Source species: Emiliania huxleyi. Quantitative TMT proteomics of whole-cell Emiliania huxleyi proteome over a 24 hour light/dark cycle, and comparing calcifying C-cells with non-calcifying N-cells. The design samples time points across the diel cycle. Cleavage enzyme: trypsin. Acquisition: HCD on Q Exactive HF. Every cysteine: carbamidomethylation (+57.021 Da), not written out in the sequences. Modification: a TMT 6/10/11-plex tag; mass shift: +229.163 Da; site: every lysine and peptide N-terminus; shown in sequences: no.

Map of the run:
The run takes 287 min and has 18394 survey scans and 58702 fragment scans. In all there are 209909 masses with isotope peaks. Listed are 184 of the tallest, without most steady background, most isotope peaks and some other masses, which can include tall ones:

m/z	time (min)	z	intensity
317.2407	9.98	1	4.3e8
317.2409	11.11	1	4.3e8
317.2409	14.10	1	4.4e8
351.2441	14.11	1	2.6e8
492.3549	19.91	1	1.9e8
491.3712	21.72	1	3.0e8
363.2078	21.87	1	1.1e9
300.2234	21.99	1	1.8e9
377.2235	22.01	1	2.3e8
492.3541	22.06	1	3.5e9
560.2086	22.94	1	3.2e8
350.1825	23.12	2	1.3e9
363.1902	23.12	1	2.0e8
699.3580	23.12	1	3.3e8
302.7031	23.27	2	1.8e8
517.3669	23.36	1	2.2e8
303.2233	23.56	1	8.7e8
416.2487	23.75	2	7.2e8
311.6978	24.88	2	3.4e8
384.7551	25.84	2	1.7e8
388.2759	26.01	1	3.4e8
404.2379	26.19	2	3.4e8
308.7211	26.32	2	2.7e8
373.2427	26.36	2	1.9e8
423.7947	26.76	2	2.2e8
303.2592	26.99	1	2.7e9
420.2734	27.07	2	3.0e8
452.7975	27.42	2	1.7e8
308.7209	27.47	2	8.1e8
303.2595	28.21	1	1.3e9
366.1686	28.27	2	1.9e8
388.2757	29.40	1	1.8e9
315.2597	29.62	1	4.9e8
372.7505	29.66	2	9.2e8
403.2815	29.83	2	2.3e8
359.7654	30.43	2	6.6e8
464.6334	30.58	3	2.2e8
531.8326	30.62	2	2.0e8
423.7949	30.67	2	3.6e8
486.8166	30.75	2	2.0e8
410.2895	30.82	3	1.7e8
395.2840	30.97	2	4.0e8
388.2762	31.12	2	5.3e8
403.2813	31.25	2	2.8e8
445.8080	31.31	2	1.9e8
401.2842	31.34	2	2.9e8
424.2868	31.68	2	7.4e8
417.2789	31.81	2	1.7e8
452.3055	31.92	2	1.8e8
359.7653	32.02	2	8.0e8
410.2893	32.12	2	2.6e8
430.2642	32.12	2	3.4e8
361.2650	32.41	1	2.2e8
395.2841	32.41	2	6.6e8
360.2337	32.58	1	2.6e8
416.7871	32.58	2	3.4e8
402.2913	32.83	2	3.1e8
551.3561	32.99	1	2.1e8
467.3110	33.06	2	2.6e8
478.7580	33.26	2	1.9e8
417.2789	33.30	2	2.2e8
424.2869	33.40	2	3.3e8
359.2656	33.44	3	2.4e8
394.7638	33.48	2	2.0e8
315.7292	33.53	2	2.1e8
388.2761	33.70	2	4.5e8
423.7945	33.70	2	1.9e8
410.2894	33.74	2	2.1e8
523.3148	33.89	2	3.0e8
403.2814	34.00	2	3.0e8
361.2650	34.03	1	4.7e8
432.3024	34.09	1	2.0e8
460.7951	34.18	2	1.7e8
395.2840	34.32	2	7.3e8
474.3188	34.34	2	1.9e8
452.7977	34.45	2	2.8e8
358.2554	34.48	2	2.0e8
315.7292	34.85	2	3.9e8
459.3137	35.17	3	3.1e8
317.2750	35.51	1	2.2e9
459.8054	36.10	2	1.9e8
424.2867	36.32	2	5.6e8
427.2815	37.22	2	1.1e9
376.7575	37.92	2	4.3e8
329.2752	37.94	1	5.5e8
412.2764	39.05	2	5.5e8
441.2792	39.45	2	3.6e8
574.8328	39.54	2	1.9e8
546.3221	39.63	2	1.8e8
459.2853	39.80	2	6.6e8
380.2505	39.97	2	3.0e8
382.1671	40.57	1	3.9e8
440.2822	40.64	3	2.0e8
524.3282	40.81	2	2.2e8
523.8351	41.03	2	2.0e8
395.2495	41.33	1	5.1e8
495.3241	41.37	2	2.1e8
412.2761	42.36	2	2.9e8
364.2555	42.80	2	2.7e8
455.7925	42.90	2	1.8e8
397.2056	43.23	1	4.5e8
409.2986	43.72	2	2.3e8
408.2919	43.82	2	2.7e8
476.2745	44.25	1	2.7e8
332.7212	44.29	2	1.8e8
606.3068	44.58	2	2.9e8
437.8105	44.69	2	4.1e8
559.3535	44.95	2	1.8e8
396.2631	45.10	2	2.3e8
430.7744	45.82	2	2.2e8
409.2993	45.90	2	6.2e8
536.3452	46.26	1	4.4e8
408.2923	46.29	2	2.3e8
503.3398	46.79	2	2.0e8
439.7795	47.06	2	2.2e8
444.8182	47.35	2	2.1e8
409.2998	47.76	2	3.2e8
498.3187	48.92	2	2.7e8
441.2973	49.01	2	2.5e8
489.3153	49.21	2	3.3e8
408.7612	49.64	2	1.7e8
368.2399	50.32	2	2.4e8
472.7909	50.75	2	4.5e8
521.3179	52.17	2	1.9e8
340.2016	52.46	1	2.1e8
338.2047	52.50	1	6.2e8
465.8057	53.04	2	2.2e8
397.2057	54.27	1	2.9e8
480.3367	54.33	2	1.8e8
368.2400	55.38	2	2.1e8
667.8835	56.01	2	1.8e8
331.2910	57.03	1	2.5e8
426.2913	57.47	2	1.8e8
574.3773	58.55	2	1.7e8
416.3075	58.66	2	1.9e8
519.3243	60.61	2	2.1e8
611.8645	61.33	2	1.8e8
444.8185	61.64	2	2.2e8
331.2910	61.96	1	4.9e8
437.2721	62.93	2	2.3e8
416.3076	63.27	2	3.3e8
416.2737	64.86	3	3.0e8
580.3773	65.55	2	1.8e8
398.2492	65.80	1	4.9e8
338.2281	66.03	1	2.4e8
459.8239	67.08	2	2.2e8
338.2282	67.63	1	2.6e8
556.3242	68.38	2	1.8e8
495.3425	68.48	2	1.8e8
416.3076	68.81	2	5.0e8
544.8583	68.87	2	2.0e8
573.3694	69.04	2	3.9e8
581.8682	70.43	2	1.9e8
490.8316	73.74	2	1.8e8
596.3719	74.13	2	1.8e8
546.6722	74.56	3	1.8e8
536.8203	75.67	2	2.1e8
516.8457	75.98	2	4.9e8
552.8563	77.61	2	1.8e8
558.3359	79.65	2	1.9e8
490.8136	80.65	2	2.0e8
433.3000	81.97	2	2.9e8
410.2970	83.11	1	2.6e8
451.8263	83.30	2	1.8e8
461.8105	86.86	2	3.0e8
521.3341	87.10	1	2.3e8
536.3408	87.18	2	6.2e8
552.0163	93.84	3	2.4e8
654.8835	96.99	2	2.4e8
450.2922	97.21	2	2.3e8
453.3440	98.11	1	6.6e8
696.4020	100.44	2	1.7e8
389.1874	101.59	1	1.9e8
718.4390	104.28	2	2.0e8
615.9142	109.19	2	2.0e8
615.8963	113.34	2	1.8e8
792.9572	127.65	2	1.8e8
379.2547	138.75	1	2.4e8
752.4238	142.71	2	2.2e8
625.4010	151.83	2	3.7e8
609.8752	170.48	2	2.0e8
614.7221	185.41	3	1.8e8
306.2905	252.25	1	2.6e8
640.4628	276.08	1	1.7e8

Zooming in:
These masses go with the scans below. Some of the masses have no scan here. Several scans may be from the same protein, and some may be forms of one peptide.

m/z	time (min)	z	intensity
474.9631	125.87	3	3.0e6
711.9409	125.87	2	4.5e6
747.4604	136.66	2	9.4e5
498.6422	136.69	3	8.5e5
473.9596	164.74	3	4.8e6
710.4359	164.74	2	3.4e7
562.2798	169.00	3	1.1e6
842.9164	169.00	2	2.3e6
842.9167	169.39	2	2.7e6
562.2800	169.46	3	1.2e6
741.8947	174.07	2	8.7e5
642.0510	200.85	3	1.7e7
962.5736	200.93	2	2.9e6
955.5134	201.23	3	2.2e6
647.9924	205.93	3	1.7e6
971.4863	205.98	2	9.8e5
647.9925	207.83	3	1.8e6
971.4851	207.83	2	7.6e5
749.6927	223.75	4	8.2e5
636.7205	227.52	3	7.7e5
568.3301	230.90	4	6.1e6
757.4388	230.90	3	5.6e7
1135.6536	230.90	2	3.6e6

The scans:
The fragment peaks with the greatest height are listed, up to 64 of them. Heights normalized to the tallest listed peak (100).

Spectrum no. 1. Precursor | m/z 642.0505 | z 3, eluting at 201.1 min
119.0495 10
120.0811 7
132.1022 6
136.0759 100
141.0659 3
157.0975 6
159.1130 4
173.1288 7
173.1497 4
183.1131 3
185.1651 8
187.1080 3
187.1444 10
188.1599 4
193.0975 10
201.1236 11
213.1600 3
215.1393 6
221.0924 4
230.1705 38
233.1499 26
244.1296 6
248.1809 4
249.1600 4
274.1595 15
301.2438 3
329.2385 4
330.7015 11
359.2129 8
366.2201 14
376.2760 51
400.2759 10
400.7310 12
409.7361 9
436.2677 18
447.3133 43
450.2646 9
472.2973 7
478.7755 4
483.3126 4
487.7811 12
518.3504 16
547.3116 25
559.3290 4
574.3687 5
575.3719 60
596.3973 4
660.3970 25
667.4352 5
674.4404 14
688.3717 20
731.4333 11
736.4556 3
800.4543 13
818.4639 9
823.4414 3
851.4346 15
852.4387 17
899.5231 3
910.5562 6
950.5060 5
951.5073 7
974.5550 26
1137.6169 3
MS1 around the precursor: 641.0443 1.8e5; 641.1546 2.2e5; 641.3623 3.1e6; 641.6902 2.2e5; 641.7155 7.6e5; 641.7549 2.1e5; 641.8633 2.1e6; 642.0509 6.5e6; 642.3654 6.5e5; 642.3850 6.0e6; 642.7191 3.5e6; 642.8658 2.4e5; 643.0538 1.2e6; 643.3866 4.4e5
Match: VAM(+15.99)LASVGYLVGAAK
Probability: 99%
Ion assignments:
  136.0759 imm(Y)
  575.3719 y4
  376.2760 y1
  447.3133 y2
  230.1705 cleaved tag
  974.5550 b8
  547.3116 b3
  660.3970 b4
  518.3504 y3
  674.4404 y5
  800.4543 b6-H2O
  731.4333 b5
  193.0975 internal GY-CO
  400.2759 b2
  818.4639 b6
  185.1651 internal LV-CO
  157.0975 internal VG
  244.1296 internal SVG
  910.5562 b8-CH4SO
  667.4352 b5-CH4SO
  483.3126 b3-CH4SO
  329.2385 b1
  221.0924 internal GY
  596.3973 b4-CH4SO
  159.1130 internal SV-CO
  187.1080 internal SV
  301.2438 a1
  1137.6169 b9
  213.1600 internal LV
  899.5231 b7-H2O

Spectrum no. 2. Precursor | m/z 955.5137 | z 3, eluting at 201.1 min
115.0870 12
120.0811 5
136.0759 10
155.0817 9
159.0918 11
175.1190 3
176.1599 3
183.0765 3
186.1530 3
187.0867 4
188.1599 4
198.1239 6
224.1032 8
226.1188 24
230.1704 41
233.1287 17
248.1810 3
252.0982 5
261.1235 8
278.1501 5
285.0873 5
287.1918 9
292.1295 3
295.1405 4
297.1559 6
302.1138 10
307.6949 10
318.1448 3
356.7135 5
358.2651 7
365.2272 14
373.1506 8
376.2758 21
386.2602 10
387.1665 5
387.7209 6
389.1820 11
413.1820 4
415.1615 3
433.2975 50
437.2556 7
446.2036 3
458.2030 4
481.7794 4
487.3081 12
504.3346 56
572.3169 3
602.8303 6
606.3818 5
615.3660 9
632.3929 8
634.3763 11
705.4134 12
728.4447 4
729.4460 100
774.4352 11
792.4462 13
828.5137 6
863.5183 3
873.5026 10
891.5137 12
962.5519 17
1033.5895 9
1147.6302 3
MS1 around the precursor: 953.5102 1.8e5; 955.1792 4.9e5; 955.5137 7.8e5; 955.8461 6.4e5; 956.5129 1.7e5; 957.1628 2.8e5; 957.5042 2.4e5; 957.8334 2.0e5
Match: GVTFASVAANGPYQAWDAVPQAGK picked at isotope +1
Probability: 99%
Ion assignments:
  729.4460 y5
  504.3346 y3
  433.2975 y2
  230.1704 cleaved tag
  226.1188 internal PQ
  376.2758 y1
  962.5519 b8
  233.1287 internal PY-CO
  365.2272 y5++
  792.4462 b6
  705.4134 b5
  487.3081 b3
  891.5137 b7
  389.1820 internal PYQ
  774.4352 b6-H2O
  634.3763 b4
  159.0918 imm(W)
  136.0759 imm(Y)
  873.5026 b7-H2O
  386.2602 b2
  302.1138 internal WD
  287.1918 b1
  155.0817 internal GP
  615.3660 y4-NH3
  1033.5895 b9
  373.1506 internal AWD
  261.1235 internal PY
  632.3929 y4
  358.2651 a2
  198.1239 internal PQ-CO
  297.1559 internal PQA
  828.5137 y6
  356.7135 y5-NH3++
  120.0811 imm(F)
  606.3818 a4
  292.1295 internal YQ
  318.1448 internal GPY
  863.5183 a7
  1147.6302 b10
  446.2036 internal GPYQ

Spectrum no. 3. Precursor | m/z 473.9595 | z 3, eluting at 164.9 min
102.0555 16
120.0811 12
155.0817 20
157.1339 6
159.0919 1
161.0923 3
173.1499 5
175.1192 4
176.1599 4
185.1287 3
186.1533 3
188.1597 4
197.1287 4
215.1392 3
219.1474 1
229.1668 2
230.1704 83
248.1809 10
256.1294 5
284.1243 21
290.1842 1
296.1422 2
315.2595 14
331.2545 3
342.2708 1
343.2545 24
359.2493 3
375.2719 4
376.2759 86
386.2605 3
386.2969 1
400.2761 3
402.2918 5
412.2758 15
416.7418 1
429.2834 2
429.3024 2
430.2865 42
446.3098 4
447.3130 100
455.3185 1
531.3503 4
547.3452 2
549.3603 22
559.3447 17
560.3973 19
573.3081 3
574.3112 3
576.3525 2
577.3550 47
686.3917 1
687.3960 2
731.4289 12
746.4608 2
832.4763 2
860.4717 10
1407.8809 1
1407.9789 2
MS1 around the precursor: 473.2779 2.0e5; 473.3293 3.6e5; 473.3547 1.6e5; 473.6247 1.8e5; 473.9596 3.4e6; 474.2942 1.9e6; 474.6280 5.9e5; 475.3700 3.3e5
Match: ISFPGELAK
Probability: 99%
Ion assignments:
  447.3130 y2
  376.2759 y1
  230.1704 cleaved tag
  577.3550 b3
  430.2865 b2
  343.2545 b1
  549.3603 a3
  284.1243 internal PGE
  155.0817 internal PG
  560.3973 y3
  559.3447 b3-H2O
  102.0555 imm(E)
  412.2758 b2-H2O
  315.2595 a1
  120.0811 imm(F)
  731.4289 b5
  860.4717 b6
  157.1339 internal LA-CO
  402.2918 a2
  359.2493 y1-NH3
  185.1287 internal LA
  832.4763 a6
  429.3024 y2-H2O
  746.4608 y5

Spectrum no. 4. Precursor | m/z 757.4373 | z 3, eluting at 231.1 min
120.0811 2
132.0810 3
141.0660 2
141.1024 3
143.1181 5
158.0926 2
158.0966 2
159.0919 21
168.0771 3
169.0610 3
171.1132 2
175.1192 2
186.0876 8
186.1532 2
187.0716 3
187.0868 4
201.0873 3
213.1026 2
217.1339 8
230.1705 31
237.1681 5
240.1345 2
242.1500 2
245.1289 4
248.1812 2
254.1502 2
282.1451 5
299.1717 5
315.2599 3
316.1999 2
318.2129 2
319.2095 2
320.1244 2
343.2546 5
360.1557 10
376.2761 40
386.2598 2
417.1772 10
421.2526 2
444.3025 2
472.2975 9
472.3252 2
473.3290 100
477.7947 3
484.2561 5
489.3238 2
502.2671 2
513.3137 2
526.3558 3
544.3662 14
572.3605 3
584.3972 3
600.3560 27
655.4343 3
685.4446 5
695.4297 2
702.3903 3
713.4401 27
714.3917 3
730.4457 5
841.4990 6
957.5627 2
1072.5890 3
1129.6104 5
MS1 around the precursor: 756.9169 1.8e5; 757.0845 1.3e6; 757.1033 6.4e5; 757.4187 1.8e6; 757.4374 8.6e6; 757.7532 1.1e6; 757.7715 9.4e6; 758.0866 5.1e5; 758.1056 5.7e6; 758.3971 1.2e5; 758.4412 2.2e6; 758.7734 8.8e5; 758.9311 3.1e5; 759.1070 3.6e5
Match: IEQLPFDGIQGLWAPK
Probability: 99%
Ion assignments:
  473.3290 y2
  376.2761 y1
  230.1705 cleaved tag
  713.4401 b4
  600.3560 b3
  159.0919 imm(W)
  544.3662 y3
  360.1557 internal PFD
  417.1772 internal PFDG
  472.2975 b2
  186.0876 internal QG
  217.1339 internal PF-CO
  343.2546 b1
  1129.6104 b8
  143.1181 internal GI-CO
  237.1681 y2++
  685.4446 a4
  730.4457 y4
  299.1717 internal GIQ
  245.1289 internal PF
  572.3605 a3
  315.2599 a1
  1072.5890 b7
  526.3558 y3-H2O
  120.0811 imm(F)
  957.5627 b6
  171.1132 internal GI
  158.0926 internal QG-CO
  320.1244 internal FDG
  242.1500 internal QL
  695.4297 b4-H2O
  444.3025 a2

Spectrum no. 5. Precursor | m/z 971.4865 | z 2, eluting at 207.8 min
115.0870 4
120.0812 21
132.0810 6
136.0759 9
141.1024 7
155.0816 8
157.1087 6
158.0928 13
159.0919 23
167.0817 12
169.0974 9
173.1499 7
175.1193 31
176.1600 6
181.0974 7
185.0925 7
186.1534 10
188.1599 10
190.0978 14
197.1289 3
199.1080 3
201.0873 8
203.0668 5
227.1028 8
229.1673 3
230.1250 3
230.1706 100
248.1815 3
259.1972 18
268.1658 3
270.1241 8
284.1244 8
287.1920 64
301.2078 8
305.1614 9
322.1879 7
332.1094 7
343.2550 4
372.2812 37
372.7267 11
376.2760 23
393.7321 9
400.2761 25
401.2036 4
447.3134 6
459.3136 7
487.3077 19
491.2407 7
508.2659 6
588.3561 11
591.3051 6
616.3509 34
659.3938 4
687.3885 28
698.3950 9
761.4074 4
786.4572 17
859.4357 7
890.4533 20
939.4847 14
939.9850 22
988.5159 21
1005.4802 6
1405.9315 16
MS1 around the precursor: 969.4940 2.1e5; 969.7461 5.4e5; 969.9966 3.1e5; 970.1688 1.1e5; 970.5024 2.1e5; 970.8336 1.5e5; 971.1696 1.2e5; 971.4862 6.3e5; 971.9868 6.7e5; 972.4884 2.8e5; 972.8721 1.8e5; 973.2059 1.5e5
Match: GISEAVSDEAVM(+15.99)WFR
Probability: 99%
Ion assignments:
  230.1706 cleaved tag
  287.1920 b1
  372.2812 a2
  616.3509 b4
  175.1193 y1
  687.3885 b5
  400.2761 b2
  159.0919 imm(W)
  939.9850 precursor-CH4SO++ iso1
  988.5159 b8
  120.0812 imm(F)
  890.4533 y7-CH4SO
  487.3077 b3
  259.1972 a1
  786.4572 b6
  939.4847 precursor-CH4SO++
  158.0928 y1-NH3
  588.3561 a4
  305.1614 y2-NH3
  201.0873 internal EA
  332.1094 internal SDE
  491.2407 y3-NH3
  322.1879 y2
  459.3136 a3
  591.3051 y4-CH4SO
  508.2659 y3
  1005.4802 y8-CH4SO
  157.1087 y1-H2O
  203.0668 internal SD
  401.2036 internal ISEA
  659.3938 a5
  761.4074 y6-CH4SO

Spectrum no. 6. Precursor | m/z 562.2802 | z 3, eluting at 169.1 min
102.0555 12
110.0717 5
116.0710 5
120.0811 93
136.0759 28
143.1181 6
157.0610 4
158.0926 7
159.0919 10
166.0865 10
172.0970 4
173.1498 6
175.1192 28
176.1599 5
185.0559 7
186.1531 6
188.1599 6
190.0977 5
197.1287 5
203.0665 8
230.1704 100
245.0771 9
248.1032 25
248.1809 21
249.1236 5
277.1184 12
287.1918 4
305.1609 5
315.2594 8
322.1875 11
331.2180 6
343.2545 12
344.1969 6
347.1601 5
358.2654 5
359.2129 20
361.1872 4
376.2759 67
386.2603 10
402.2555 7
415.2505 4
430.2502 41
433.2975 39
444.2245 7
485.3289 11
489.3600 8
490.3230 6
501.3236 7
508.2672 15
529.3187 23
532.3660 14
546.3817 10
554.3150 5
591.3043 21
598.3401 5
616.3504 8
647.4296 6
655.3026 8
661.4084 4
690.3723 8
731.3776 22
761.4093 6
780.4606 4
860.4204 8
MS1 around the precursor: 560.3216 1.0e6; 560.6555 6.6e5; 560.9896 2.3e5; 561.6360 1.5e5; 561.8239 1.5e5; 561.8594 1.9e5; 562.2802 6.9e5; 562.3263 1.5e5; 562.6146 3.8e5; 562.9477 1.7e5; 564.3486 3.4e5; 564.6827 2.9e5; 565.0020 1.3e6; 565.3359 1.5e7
Compared with scan 5, this peptide measures about 257.14 Da lighter. Shared peaks include that scan's y1, y2 and y3. Shifted by that mass: scan 5's b4 to 359.2129 (b1 here), b5 to 430.2502 (b2 here), b6 to 529.3187 (b3 here), b8 to 731.3776 (b5 here).
Match: EAVSDEAVM(+15.99)WFR
Probability: 99%
Ion assignments:
  230.1704 cleaved tag
  120.0811 imm(F)
  430.2502 b2
  175.1192 y1
  529.3187 b3
  731.3776 b5
  591.3043 y4-CH4SO
  359.2129 b1
  508.2672 y3
  102.0555 imm(E)
  322.1875 y2
  159.0919 imm(W)
  690.3723 y5-CH4SO
  655.3026 y4
  616.3504 b4
  860.4204 b6
  402.2555 a2
  501.3236 a3
  158.0926 y1-NH3
  331.2180 a1
  761.4093 y6-CH4SO
  305.1609 y2-NH3
  598.3401 b4-H2O

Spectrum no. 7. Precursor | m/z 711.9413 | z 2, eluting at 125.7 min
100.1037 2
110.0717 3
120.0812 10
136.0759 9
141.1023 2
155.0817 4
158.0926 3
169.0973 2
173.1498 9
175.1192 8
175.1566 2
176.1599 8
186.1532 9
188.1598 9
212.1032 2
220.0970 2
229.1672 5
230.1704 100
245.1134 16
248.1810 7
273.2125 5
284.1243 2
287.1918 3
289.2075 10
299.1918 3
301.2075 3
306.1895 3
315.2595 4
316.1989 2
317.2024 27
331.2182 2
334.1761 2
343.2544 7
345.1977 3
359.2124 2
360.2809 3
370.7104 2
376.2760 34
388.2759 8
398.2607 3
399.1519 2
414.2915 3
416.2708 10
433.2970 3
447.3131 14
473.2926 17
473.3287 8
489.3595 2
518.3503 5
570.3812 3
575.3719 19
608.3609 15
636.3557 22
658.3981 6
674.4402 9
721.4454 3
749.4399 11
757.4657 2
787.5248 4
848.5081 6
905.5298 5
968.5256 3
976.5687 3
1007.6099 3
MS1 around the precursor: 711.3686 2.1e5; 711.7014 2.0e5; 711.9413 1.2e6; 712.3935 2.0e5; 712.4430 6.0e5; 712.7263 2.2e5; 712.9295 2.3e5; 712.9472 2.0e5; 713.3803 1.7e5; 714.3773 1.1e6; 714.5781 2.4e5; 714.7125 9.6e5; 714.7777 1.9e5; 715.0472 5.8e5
Compared with scan 1, the neutral mass is about 501.26 Da lighter. Shared peaks include scan 1's y1, y2, y3, y4 and y5. Moved by the same mass: that scan's b6 to 317.2024 (b1 here), b8 to 473.2926 (b3 here), b9 to 636.3557 (b4 here).
Match: SVGYLVGAAK
Probability: 99%
Ion assignments:
  230.1704 cleaved tag
  376.2760 y1
  317.2024 b1
  636.3557 b4
  575.3719 y4
  473.2926 b3
  608.3609 a4
  447.3131 y2
  749.4399 b5
  289.2075 a1
  416.2708 b2
  674.4402 y5
  136.0759 imm(Y)
  388.2759 a2
  848.5081 b6
  518.3503 y3
  905.5298 b7
  787.5248 y6
  398.2607 b2-H2O
  721.4454 a5
  1007.6099 y8
  976.5687 b8
  334.1761 internal GYL

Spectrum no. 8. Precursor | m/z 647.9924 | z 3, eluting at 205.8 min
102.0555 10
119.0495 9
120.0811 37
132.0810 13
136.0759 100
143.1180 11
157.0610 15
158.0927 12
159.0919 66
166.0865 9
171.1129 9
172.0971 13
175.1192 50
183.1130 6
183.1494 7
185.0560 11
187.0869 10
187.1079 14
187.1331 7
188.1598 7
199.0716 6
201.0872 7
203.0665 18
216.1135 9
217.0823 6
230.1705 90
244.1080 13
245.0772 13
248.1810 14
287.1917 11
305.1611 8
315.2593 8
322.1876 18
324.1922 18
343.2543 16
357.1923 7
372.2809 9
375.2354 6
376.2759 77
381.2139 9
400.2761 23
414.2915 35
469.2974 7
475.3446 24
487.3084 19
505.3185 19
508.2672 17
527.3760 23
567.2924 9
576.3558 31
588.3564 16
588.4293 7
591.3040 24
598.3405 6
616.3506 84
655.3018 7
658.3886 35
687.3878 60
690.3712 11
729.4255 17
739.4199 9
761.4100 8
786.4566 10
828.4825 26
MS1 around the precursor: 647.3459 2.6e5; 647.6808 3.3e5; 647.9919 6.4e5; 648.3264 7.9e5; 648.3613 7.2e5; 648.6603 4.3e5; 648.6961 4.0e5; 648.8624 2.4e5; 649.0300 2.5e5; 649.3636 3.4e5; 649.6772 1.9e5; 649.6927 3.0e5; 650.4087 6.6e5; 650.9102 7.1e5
Same neutral mass as scan 5, at another charge, but 2 min earlier. The peaks in common include that scan's b2, b3, b4, b5, b6, y1, y2 and y3.
Match: GISEAVSDEAVM(+15.99)WFR
Probability: 99%
Ion assignments:
  230.1705 cleaved tag
  616.3506 b4
  159.0919 imm(W)
  687.3878 b5
  175.1192 y1
  120.0811 imm(F)
  591.3040 y4-CH4SO
  400.2761 b2
  487.3084 b3
  322.1876 y2
  508.2672 y3
  588.3564 a4
  158.0927 y1-NH3
  287.1917 b1
  690.3712 y5-CH4SO
  786.4566 b6
  102.0555 imm(E)
  372.2809 a2
  305.1611 y2-NH3
  761.4100 y6-CH4SO
  469.2974 b3-H2O
  655.3018 y4
  598.3405 b4-H2O

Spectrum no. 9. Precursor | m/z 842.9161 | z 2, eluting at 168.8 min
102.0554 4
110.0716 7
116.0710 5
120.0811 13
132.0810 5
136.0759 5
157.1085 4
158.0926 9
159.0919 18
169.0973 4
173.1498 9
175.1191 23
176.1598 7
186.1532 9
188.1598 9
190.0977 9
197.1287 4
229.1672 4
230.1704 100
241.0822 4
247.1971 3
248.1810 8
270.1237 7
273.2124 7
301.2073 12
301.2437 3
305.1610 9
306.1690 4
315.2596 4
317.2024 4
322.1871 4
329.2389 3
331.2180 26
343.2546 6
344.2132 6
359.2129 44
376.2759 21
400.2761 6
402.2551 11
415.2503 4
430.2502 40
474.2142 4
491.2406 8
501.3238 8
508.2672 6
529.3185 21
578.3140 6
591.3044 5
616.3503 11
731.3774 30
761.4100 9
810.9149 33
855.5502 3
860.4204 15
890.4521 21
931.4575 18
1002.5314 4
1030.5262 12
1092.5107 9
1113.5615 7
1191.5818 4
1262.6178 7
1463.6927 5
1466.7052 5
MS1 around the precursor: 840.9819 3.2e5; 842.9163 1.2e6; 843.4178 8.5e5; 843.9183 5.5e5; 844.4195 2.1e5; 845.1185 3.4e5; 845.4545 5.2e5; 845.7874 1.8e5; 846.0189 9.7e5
Same neutral mass as scan 6, at another charge and at about the same time. The peaks in common include scan 6's b2, b3, b4, b5, b6, y1, y2 and y3.
Match: EAVSDEAVM(+15.99)WFR
Probability: 99%
Ion assignments:
  230.1704 cleaved tag
  359.2129 b1
  430.2502 b2
  810.9149 precursor-CH4SO++
  731.3774 b5
  331.2180 a1
  175.1191 y1
  890.4521 y7-CH4SO
  529.3185 b3
  931.4575 b7
  159.0919 imm(W)
  860.4204 b6
  120.0811 imm(F)
  1030.5262 b8
  616.3503 b4
  402.2551 a2
  305.1610 y2-NH3
  158.0926 y1-NH3
  1092.5107 y9-CH4SO
  761.4100 y6-CH4SO
  501.3238 a3
  491.2406 y3-NH3
  1113.5615 b9-CH4SO
  1262.6178 y11-CH4SO
  508.2672 y3
  591.3044 y4-CH4SO
  1002.5314 a8
  322.1871 y2
  1191.5818 y10-CH4SO
  157.1085 y1-H2O
  102.0554 imm(E)

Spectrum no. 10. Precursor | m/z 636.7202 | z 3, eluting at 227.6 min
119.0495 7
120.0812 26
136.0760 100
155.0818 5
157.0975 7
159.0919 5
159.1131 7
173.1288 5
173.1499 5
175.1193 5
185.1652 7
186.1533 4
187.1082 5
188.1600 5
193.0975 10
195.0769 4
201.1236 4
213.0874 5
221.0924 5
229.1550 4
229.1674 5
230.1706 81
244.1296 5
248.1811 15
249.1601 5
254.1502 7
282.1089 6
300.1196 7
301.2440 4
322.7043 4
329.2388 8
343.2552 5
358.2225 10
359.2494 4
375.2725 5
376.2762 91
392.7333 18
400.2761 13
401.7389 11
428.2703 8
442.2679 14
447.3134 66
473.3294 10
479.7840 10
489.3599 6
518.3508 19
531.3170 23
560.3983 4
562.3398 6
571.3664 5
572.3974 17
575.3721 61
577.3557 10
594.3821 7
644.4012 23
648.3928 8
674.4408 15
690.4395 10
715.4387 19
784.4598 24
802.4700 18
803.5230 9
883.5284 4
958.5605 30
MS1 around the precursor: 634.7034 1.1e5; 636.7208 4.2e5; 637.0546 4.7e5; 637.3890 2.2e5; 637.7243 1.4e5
Compared with scan 1, this peptide measures about 15.99 Da lighter. The peaks in common include that scan's b1, b2, y1, y2, y3, y4 and y5. Moved by the same mass: that scan's b3 to 531.3170, b4 to 644.4012, b5 to 715.4387, b6 to 802.4700, b8 to 958.5605.
Match: VAMLASVGYLVGAAK
Probability: 99%
Ion assignments:
  136.0760 imm(Y)
  376.2762 y1
  230.1706 cleaved tag
  447.3134 y2
  575.3721 y4
  958.5605 b8
  784.4598 b6-H2O
  644.4012 b4
  531.3170 b3
  518.3508 y3
  715.4387 b5
  802.4700 b6
  674.4408 y5
  400.2761 b2
  193.0975 internal GY-CO
  329.2388 b1
  157.0975 internal VG
  159.1131 internal SV-CO
  244.1296 internal SVG
  187.1082 internal SV
  221.0924 internal GY
  301.2440 a1
  883.5284 b7-H2O
  359.2494 y1-NH3

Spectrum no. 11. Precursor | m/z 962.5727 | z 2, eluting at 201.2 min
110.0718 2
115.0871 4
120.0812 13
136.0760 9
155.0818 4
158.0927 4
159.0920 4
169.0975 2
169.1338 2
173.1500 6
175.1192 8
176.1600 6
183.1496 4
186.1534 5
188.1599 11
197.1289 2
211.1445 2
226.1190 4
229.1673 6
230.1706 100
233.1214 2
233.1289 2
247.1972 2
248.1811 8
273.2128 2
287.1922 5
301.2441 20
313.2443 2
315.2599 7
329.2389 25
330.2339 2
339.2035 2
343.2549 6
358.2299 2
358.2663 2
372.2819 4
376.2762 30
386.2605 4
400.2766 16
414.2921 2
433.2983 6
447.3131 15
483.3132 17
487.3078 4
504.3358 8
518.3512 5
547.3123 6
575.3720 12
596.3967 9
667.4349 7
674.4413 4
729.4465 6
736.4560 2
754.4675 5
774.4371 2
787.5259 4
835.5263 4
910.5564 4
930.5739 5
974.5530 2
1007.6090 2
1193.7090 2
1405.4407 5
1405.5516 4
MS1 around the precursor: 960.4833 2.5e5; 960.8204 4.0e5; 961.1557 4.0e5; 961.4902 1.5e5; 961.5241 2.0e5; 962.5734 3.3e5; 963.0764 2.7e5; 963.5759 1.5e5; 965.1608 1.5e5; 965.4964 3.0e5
The same neutral mass as scan 1, at another charge and at about the same time. The peaks in common include that scan's b2, b3, b8, y1, y2, y3, y4 and y5.
Match: VAM(+15.99)LASVGYLVGAAK
Probability: 99%
Ion assignments:
  230.1706 cleaved tag
  376.2762 y1
  329.2389 b1
  301.2441 a1
  483.3132 b3-CH4SO
  400.2766 b2
  447.3131 y2
  575.3720 y4
  136.0760 imm(Y)
  596.3967 b4-CH4SO
  667.4349 b5-CH4SO
  547.3123 b3
  518.3512 y3
  930.5739 precursor-CH4SO++
  754.4675 b6-CH4SO
  674.4413 y5
  372.2819 a2
  787.5259 y6
  910.5564 b8-CH4SO
  358.2663 y1-H2O
  974.5530 b8
  1007.6090 y8
  1193.7090 y10

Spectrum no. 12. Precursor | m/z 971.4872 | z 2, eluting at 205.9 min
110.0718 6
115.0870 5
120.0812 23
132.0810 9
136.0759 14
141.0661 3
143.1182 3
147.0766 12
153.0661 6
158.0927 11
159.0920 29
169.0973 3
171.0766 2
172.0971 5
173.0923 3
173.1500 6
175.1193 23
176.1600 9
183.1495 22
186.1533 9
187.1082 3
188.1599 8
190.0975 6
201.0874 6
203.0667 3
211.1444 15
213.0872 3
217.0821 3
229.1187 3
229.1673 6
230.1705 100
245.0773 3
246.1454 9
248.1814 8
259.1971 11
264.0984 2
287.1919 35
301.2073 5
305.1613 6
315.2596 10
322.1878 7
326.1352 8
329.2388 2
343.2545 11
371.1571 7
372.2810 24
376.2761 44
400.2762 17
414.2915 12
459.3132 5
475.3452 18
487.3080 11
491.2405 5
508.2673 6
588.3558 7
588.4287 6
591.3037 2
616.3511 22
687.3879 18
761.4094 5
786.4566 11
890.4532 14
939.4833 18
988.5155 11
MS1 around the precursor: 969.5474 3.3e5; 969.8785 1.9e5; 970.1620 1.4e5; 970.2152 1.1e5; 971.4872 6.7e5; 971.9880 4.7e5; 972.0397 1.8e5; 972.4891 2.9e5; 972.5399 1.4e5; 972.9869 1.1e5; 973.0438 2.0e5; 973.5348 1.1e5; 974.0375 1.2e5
Same precursor as scan 5, but 2 min earlier. The peaks in common include scan 5's b3, b4, b5, b6, b8, y1, y2 and y3.
Match: GISEAVSDEAVM(+15.99)WFR
Probability: 99%
Ion assignments:
  230.1705 cleaved tag
  287.1919 b1
  159.0920 imm(W)
  372.2810 a2
  120.0812 imm(F)
  175.1193 y1
  616.3511 b4
  687.3879 b5
  939.4833 precursor-CH4SO++
  400.2762 b2
  890.4532 y7-CH4SO
  487.3080 b3
  259.1971 a1
  786.4566 b6
  158.0927 y1-NH3
  988.5155 b8
  588.3558 a4
  322.1878 y2
  305.1613 y2-NH3
  508.2673 y3
  459.3132 a3
  491.2405 y3-NH3
  761.4094 y6-CH4SO
  591.3037 y4-CH4SO

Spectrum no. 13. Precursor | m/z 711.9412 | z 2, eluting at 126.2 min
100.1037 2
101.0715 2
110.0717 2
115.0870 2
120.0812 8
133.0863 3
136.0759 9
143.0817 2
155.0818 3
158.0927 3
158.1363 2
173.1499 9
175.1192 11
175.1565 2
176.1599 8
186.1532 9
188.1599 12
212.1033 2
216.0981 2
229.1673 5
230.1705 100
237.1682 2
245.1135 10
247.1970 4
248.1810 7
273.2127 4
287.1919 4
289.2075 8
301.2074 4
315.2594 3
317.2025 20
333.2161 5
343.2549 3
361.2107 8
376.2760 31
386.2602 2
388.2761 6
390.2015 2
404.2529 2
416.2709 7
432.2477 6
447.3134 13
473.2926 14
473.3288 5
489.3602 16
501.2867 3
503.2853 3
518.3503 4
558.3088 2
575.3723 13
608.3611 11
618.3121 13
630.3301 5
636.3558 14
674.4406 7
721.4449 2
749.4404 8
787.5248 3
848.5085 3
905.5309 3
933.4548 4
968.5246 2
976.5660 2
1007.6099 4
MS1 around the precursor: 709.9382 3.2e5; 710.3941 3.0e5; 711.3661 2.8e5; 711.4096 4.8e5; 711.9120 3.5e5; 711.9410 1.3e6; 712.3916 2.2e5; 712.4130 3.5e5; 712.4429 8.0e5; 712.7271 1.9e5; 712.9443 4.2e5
Same precursor as scan 7. Shared peaks include that scan's b8, y1, y2, y3, y4, y5, y6 and y8.
Match: SVGYLVGAAK
Probability: 99%
Ion assignments:
  230.1705 cleaved tag
  376.2760 y1
  317.2025 b1
  636.3558 b4
  473.2926 b3
  575.3723 y4
  447.3134 y2
  608.3611 a4
  136.0759 imm(Y)
  749.4404 b5
  289.2075 a1
  674.4406 y5
  416.2709 b2
  388.2761 a2
  518.3503 y3
  1007.6099 y8
  905.5309 b7
  848.5085 b6
  787.5248 y6
  721.4449 a5
  976.5660 b8

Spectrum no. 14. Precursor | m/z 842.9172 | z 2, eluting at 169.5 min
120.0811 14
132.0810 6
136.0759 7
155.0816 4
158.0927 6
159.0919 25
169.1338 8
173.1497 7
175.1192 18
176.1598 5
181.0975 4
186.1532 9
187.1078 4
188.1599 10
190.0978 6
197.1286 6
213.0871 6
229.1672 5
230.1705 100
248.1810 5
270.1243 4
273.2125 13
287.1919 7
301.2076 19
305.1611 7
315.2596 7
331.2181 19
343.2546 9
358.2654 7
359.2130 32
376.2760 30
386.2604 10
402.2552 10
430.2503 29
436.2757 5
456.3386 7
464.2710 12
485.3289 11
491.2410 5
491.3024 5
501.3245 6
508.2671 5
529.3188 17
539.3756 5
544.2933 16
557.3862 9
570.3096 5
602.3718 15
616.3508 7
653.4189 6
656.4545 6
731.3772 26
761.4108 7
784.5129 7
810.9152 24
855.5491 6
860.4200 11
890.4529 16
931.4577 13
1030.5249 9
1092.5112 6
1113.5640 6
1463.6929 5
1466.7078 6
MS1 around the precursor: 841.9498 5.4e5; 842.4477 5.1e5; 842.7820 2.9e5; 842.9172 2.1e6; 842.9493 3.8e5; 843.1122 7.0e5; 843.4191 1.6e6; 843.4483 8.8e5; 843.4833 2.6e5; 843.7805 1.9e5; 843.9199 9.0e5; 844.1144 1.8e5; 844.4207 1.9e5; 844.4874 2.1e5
Same neutral mass as scan 6, in a different charge state and at about the same time. Recurring here: that scan's b1, b2, b3, b4, b5, b6, y1 and y3.
Match: EAVSDEAVM(+15.99)WFR
Probability: 99%
Ion assignments:
  230.1705 cleaved tag
  359.2130 b1
  430.2503 b2
  731.3772 b5
  159.0919 imm(W)
  810.9152 precursor-CH4SO++
  331.2181 a1
  175.1192 y1
  529.3188 b3
  890.4529 y7-CH4SO
  120.0811 imm(F)
  931.4577 b7
  860.4200 b6
  402.2552 a2
  1030.5249 b8
  616.3508 b4
  761.4108 y6-CH4SO
  305.1611 y2-NH3
  158.0927 y1-NH3
  1113.5640 b9-CH4SO
  1092.5112 y9-CH4SO
  501.3245 a3
  491.2410 y3-NH3
  508.2671 y3

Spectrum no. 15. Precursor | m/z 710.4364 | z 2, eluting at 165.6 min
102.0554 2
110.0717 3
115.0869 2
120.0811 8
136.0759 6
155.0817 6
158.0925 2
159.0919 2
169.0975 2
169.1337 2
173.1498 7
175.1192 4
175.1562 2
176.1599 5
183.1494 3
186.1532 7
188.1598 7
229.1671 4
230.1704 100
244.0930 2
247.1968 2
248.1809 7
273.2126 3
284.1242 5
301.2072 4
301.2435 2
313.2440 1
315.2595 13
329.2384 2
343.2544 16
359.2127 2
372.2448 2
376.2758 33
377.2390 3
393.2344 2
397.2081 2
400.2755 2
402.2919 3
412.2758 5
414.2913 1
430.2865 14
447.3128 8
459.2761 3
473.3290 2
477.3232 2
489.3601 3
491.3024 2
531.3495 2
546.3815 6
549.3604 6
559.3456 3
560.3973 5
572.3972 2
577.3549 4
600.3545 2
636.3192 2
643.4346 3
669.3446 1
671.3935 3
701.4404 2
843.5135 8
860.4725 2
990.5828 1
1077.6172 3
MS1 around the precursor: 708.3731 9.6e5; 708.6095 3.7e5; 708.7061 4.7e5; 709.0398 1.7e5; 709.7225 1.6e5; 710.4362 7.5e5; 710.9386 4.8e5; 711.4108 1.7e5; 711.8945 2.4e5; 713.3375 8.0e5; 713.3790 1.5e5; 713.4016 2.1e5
Same neutral mass as scan 3, in a different charge state. Recurring here: scan 3's b1, b2, b3, b6, y1, y2 and y3.
Match: ISFPGELAK
Probability: 99%
Ion assignments:
  230.1704 cleaved tag
  376.2758 y1
  343.2544 b1
  430.2865 b2
  315.2595 a1
  120.0811 imm(F)
  447.3128 y2
  843.5135 y6
  549.3604 a3
  560.3973 y3
  412.2758 b2-H2O
  284.1242 internal PGE
  577.3549 b3
  402.2919 a2
  1077.6172 y8
  559.3456 b3-H2O
  860.4725 b6
  102.0554 imm(E)
  397.2081 internal PGEL
  990.5828 y7

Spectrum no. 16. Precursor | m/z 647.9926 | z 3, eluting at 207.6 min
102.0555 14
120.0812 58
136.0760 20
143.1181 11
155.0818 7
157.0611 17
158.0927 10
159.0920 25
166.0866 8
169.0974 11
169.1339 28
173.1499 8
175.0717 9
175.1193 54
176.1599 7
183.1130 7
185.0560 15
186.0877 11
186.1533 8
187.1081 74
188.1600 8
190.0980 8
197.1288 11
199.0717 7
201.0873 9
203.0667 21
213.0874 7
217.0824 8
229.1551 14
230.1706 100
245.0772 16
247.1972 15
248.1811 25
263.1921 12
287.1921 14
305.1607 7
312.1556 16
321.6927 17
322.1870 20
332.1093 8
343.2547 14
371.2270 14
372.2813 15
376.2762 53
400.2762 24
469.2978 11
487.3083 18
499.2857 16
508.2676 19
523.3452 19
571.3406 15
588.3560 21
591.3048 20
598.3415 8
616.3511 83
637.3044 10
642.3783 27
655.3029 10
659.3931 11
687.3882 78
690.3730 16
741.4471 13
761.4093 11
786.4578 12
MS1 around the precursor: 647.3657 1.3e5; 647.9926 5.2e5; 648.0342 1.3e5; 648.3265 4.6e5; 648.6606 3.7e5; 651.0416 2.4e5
The same precursor as scan 8, but 2 min later. The peaks in common include scan 8's b3, b4, b5, b6, y1, y2, y3 and y4.
Match: GISEAVSDEAVM(+15.99)WFR
Probability: 99%
Ion assignments:
  230.1706 cleaved tag
  616.3511 b4
  687.3882 b5
  120.0812 imm(F)
  175.1193 y1
  159.0920 imm(W)
  400.2762 b2
  588.3560 a4
  591.3048 y4-CH4SO
  322.1870 y2
  508.2676 y3
  487.3083 b3
  690.3730 y5-CH4SO
  372.2813 a2
  287.1921 b1
  102.0555 imm(E)
  786.4578 b6
  469.2978 b3-H2O
  659.3931 a5
  761.4093 y6-CH4SO
  655.3029 y4
  158.0927 y1-NH3
  598.3415 b4-H2O
  332.1093 internal SDE
  305.1607 y2-NH3

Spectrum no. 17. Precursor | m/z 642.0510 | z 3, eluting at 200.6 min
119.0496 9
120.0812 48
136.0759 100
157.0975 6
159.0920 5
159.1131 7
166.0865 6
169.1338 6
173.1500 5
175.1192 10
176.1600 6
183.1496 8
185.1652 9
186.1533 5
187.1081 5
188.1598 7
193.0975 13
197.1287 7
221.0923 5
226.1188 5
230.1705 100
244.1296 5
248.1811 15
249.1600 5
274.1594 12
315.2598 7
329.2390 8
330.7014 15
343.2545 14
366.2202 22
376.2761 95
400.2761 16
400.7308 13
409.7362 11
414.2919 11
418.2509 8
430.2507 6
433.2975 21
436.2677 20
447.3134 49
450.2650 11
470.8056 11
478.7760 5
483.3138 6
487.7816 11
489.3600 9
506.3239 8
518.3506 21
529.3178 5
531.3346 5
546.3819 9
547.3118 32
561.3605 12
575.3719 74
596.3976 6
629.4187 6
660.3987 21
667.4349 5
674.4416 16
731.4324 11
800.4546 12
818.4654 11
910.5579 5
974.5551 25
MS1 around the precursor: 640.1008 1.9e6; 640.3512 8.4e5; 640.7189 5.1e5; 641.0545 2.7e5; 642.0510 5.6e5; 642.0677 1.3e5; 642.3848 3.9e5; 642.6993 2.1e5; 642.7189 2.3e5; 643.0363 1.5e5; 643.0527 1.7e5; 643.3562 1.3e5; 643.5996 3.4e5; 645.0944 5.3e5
The same neutral mass as scan 11, in a different charge state. The peaks in common include scan 11's b2, b3, b8, y1, y2, y3, y4 and y5.
Match: VAM(+15.99)LASVGYLVGAAK
Probability: 99%
Ion assignments:
  136.0759 imm(Y)
  230.1705 cleaved tag
  376.2761 y1
  575.3719 y4
  447.3134 y2
  547.3118 b3
  974.5551 b8
  518.3506 y3
  660.3987 b4
  400.2761 b2
  674.4416 y5
  193.0975 internal GY-CO
  800.4546 b6-H2O
  731.4324 b5
  818.4654 b6
  329.2390 b1
  159.1131 internal SV-CO
  483.3138 b3-CH4SO
  596.3976 b4-CH4SO
  157.0975 internal VG
  910.5579 b8-CH4SO
  244.1296 internal SVG
  187.1081 internal SV
  221.0923 internal GY
  226.1188 internal SVG-H2O
  667.4349 b5-CH4SO

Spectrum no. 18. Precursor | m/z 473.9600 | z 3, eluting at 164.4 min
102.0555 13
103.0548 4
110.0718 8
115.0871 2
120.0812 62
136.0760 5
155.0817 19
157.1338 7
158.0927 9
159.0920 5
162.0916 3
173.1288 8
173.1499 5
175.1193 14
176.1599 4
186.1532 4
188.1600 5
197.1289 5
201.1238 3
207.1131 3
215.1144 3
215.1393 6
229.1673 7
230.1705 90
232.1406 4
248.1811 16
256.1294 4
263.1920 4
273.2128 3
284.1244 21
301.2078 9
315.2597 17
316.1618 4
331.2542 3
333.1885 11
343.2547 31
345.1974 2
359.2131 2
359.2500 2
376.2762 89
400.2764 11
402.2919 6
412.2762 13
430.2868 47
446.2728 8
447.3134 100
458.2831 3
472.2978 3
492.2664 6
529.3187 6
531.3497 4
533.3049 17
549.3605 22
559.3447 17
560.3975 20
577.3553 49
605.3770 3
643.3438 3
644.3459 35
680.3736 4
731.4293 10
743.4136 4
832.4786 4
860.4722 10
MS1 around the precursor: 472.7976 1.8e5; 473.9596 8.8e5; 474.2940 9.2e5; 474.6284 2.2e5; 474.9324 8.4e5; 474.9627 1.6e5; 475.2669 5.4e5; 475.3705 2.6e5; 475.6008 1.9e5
Same neutral mass as scan 15, at another charge. Recurring here: scan 15's b1, b2, b3, b6, y1, y2 and y3.
Match: ISFPGELAK
Probability: 99%
Ion assignments:
  447.3134 y2
  230.1705 cleaved tag
  376.2762 y1
  120.0812 imm(F)
  577.3553 b3
  430.2868 b2
  343.2547 b1
  549.3605 a3
  284.1244 internal PGE
  560.3975 y3
  155.0817 internal PG
  315.2597 a1
  559.3447 b3-H2O
  102.0555 imm(E)
  412.2762 b2-H2O
  731.4293 b5
  860.4722 b6
  402.2919 a2
  832.4786 a6
  359.2500 y1-NH3

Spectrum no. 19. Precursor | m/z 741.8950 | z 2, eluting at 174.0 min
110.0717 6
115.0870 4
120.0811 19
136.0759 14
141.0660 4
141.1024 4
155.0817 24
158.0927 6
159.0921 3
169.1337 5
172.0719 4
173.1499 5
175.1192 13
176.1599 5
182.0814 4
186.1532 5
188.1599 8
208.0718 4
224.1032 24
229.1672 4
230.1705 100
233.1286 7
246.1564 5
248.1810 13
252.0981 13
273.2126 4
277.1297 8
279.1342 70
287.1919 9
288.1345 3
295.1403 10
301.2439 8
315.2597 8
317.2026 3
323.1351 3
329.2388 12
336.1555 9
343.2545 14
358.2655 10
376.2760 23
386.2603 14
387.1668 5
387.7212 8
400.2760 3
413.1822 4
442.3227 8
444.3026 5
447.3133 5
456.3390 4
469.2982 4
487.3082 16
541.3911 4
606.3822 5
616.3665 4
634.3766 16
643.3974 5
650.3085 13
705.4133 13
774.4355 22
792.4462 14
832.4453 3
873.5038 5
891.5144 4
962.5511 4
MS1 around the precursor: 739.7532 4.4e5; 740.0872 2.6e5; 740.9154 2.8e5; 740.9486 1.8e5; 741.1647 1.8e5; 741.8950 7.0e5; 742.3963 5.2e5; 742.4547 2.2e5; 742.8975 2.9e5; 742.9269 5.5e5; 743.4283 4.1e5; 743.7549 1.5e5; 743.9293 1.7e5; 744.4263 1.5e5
Match: GVTFASVAANGPY
Probability: 99%
Ion assignments:
  230.1705 cleaved tag
  279.1342 y2
  774.4355 b6-H2O
  120.0811 imm(F)
  487.3082 b3
  634.3766 b4
  136.0759 imm(Y)
  792.4462 b6
  386.2603 b2
  705.4133 b5
  358.2655 a2
  287.1919 b1
  336.1555 y3
  873.5038 b7-H2O
  606.3822 a4
  469.2982 b3-H2O
  962.5511 b8
  891.5144 b7
  182.0814 y1
  616.3665 b4-H2O

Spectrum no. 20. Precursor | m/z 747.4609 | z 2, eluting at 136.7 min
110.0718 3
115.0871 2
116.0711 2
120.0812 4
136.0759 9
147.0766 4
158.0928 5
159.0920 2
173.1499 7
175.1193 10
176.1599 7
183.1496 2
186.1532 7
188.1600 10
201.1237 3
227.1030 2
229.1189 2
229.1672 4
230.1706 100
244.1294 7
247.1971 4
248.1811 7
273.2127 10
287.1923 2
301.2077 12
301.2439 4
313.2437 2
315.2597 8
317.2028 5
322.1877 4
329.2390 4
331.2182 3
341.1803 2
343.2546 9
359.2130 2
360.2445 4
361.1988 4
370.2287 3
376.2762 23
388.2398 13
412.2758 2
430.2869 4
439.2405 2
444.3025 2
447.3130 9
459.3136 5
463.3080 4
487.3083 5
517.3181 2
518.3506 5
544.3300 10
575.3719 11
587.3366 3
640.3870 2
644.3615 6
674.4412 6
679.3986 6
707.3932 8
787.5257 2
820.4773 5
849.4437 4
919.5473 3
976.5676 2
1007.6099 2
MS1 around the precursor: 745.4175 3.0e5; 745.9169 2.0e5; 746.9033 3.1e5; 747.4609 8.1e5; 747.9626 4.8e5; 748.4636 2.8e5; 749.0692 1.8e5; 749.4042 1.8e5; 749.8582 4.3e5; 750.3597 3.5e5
Relative to scan 7, the neutral mass is about 71.04 Da heavier. Shared peaks include scan 7's y1, y2, y3, y4, y5, y6 and y8. Shifted by that mass: that scan's b1 to 388.2398 (b2 here), b2 to 487.3083 (b3 here), b3 to 544.3300 (b4 here), b4 to 707.3932 (b5 here), b5 to 820.4773 (b6 here).
Match: ASVGYLVGAAK
Probability: 99%
Ion assignments:
  230.1706 cleaved tag
  376.2762 y1
  388.2398 b2
  301.2077 b1
  575.3719 y4
  544.3300 b4
  273.2127 a1
  136.0759 imm(Y)
  447.3130 y2
  707.3932 b5
  244.1294 internal SVG
  679.3986 a5
  674.4412 y5
  820.4773 b6
  487.3083 b3
  459.3136 a3
  518.3506 y3
  360.2445 a2
  430.2869 y2-NH3
  919.5473 b7
  370.2287 b2-H2O
  1007.6099 y8
  976.5676 b8
  787.5257 y6

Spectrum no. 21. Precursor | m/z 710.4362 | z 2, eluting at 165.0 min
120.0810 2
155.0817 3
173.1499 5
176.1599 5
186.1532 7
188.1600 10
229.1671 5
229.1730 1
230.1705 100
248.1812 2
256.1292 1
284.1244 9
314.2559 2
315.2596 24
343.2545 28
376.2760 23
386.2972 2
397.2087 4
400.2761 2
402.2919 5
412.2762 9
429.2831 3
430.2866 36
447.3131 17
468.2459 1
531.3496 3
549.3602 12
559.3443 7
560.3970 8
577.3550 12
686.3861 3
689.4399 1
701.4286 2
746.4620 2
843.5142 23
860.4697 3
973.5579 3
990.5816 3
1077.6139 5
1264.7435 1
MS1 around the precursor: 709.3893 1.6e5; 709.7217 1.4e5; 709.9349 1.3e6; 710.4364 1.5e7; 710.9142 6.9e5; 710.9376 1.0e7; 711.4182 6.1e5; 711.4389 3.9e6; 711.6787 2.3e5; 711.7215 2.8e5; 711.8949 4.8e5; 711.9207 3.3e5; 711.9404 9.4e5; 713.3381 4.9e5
Same neutral mass as scan 18, at another charge. Recurring here: that scan's b1, b2, b3, b6, y1, y2 and y3.
Match: ISFPGELAK
Probability: 99%
Ion assignments:
  230.1705 cleaved tag
  430.2866 b2
  343.2545 b1
  315.2596 a1
  376.2760 y1
  843.5142 y6
  447.3131 y2
  549.3602 a3
  577.3550 b3
  412.2762 b2-H2O
  284.1244 internal PGE
  560.3970 y3
  559.3443 b3-H2O
  402.2919 a2
  1077.6139 y8
  397.2087 internal PGEL
  860.4697 b6
  973.5579 b7
  155.0817 internal PG
  990.5816 y7
  746.4620 y5
  120.0810 imm(F)
  701.4286 precursor-H2O++
  689.4399 y4
  468.2459 internal PGELA

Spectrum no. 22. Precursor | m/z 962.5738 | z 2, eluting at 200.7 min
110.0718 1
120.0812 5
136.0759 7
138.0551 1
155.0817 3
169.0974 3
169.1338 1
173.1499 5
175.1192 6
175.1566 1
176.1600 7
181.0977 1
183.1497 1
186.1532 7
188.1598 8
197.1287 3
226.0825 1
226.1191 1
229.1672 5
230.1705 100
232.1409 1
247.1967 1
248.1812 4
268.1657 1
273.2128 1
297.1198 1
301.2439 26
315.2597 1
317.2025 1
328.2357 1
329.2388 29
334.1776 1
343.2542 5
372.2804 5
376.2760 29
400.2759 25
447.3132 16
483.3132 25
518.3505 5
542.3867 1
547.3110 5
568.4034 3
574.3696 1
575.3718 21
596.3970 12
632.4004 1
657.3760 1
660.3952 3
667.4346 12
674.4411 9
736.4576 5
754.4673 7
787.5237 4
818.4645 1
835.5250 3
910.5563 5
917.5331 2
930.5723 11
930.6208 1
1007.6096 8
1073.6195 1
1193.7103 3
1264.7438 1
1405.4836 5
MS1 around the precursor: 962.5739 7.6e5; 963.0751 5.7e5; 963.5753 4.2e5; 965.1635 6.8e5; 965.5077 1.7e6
Same neutral mass as scan 17, in a different charge state and at about the same time. Recurring here: that scan's b3, b4, b6, y1, y2, y3, y4 and y5.
Match: VAM(+15.99)LASVGYLVGAAK
Probability: 99%
Ion assignments:
  230.1705 cleaved tag
  376.2760 y1
  329.2388 b1
  301.2439 a1
  400.2759 b2
  483.3132 b3-CH4SO
  575.3718 y4
  447.3132 y2
  596.3970 b4-CH4SO
  667.4346 b5-CH4SO
  930.5723 precursor-CH4SO++
  674.4411 y5
  1007.6096 y8
  754.4673 b6-CH4SO
  136.0759 imm(Y)
  372.2804 a2
  547.3110 b3
  518.3505 y3
  910.5563 b8-CH4SO
  787.5237 y6
  1193.7103 y10
  660.3952 b4
  917.5331 b7
  1264.7438 y11
  818.4645 b6
  334.1776 internal GYL
  1073.6195 b9-CH4SO
  632.4004 a4

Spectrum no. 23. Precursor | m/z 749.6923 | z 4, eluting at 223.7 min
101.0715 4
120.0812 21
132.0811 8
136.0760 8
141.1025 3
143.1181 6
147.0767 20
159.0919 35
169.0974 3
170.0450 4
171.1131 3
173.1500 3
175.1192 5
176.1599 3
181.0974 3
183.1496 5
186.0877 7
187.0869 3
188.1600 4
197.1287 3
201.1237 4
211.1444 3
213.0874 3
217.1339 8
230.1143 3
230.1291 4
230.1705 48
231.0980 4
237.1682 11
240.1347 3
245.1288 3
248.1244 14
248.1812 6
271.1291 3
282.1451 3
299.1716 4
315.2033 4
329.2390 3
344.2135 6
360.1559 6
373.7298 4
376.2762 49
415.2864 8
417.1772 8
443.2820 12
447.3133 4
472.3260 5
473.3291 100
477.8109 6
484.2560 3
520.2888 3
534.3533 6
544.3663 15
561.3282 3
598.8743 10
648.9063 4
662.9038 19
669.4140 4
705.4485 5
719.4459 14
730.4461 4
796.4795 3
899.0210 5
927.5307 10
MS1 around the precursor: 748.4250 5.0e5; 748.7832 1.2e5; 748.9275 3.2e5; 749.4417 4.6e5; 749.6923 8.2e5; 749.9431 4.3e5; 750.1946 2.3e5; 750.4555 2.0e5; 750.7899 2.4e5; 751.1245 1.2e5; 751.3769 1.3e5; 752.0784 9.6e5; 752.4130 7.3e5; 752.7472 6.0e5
Match: GGVPGKIEQLPFDGIQGLWAPK picked at isotope +1
Probability: 99%
Ion assignments:
  473.3291 y2
  376.2762 y1
  230.1705 cleaved tag
  159.0919 imm(W)
  120.0812 imm(F)
  662.9038 b9++
  544.3663 y3
  719.4459 b10++
  443.2820 b3
  237.1682 y2++
  598.8743 b8++
  927.5307 b14++
  217.1339 internal PF-CO
  417.1772 internal PFDG
  415.2864 a3
  186.0877 internal QG
  360.1559 internal PFD
  143.1181 internal GI-CO
  534.3533 b7++
  344.2135 b2
  477.8109 b6++
  183.1496 internal LP-CO
  899.0210 b13++
  299.1716 internal GIQ
  730.4461 y4
  101.0715 imm(Q)
  169.0974 internal AP
  211.1444 internal LP
  245.1288 internal PF
  171.1131 internal GI
  197.1287 internal VP
  141.1025 internal AP-CO

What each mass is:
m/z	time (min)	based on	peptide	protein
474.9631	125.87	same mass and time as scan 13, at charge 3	SVGYLVGAAK	Lhcf59
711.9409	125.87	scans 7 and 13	SVGYLVGAAK	Lhcf59
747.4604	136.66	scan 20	ASVGYLVGAAK	Lhcf59
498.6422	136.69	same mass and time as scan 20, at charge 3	ASVGYLVGAAK	Lhcf59
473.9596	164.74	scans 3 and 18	ISFPGELAK	Lhcf59
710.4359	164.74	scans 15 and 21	ISFPGELAK	Lhcf59
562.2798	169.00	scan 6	EAVSDEAVM(+15.99)WFR	Lhcf59
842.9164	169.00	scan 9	EAVSDEAVM(+15.99)WFR	Lhcf59
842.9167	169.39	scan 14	EAVSDEAVM(+15.99)WFR	Lhcf59
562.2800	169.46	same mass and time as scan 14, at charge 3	EAVSDEAVM(+15.99)WFR	Lhcf59
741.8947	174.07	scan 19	GVTFASVAANGPY	Lhcf59
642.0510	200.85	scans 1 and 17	VAM(+15.99)LASVGYLVGAAK	Lhcf59
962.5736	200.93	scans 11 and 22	VAM(+15.99)LASVGYLVGAAK	Lhcf59
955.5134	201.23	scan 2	GVTFASVAANGPYQAWDAVPQAGK picked at isotope +1	Lhcf59
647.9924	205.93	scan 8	GISEAVSDEAVM(+15.99)WFR	Lhcf59
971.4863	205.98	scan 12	GISEAVSDEAVM(+15.99)WFR	Lhcf59
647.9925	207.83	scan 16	GISEAVSDEAVM(+15.99)WFR	Lhcf59
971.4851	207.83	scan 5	GISEAVSDEAVM(+15.99)WFR	Lhcf59
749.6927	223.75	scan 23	GGVPGKIEQLPFDGIQGLWAPK picked at isotope +1	Lhcf59
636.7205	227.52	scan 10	VAMLASVGYLVGAAK	Lhcf59
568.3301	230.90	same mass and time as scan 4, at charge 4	IEQLPFDGIQGLWAPK	Lhcf59
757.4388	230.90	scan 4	IEQLPFDGIQGLWAPK	Lhcf59
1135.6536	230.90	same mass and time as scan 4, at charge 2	IEQLPFDGIQGLWAPK	Lhcf59

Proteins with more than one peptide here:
- Scans 1, 2, 3, 4, 5, 6, 7, 8, 9, 10, 11, 12, 13, 14, 15, 16, 17, 18, 19, 20, 21, 22 and 23: 10 peptides of Light harvesting protein (Lhcf59, R1BTM8). These scans cover residues 53-67, 76-123 and 147-168 of its 224 residues.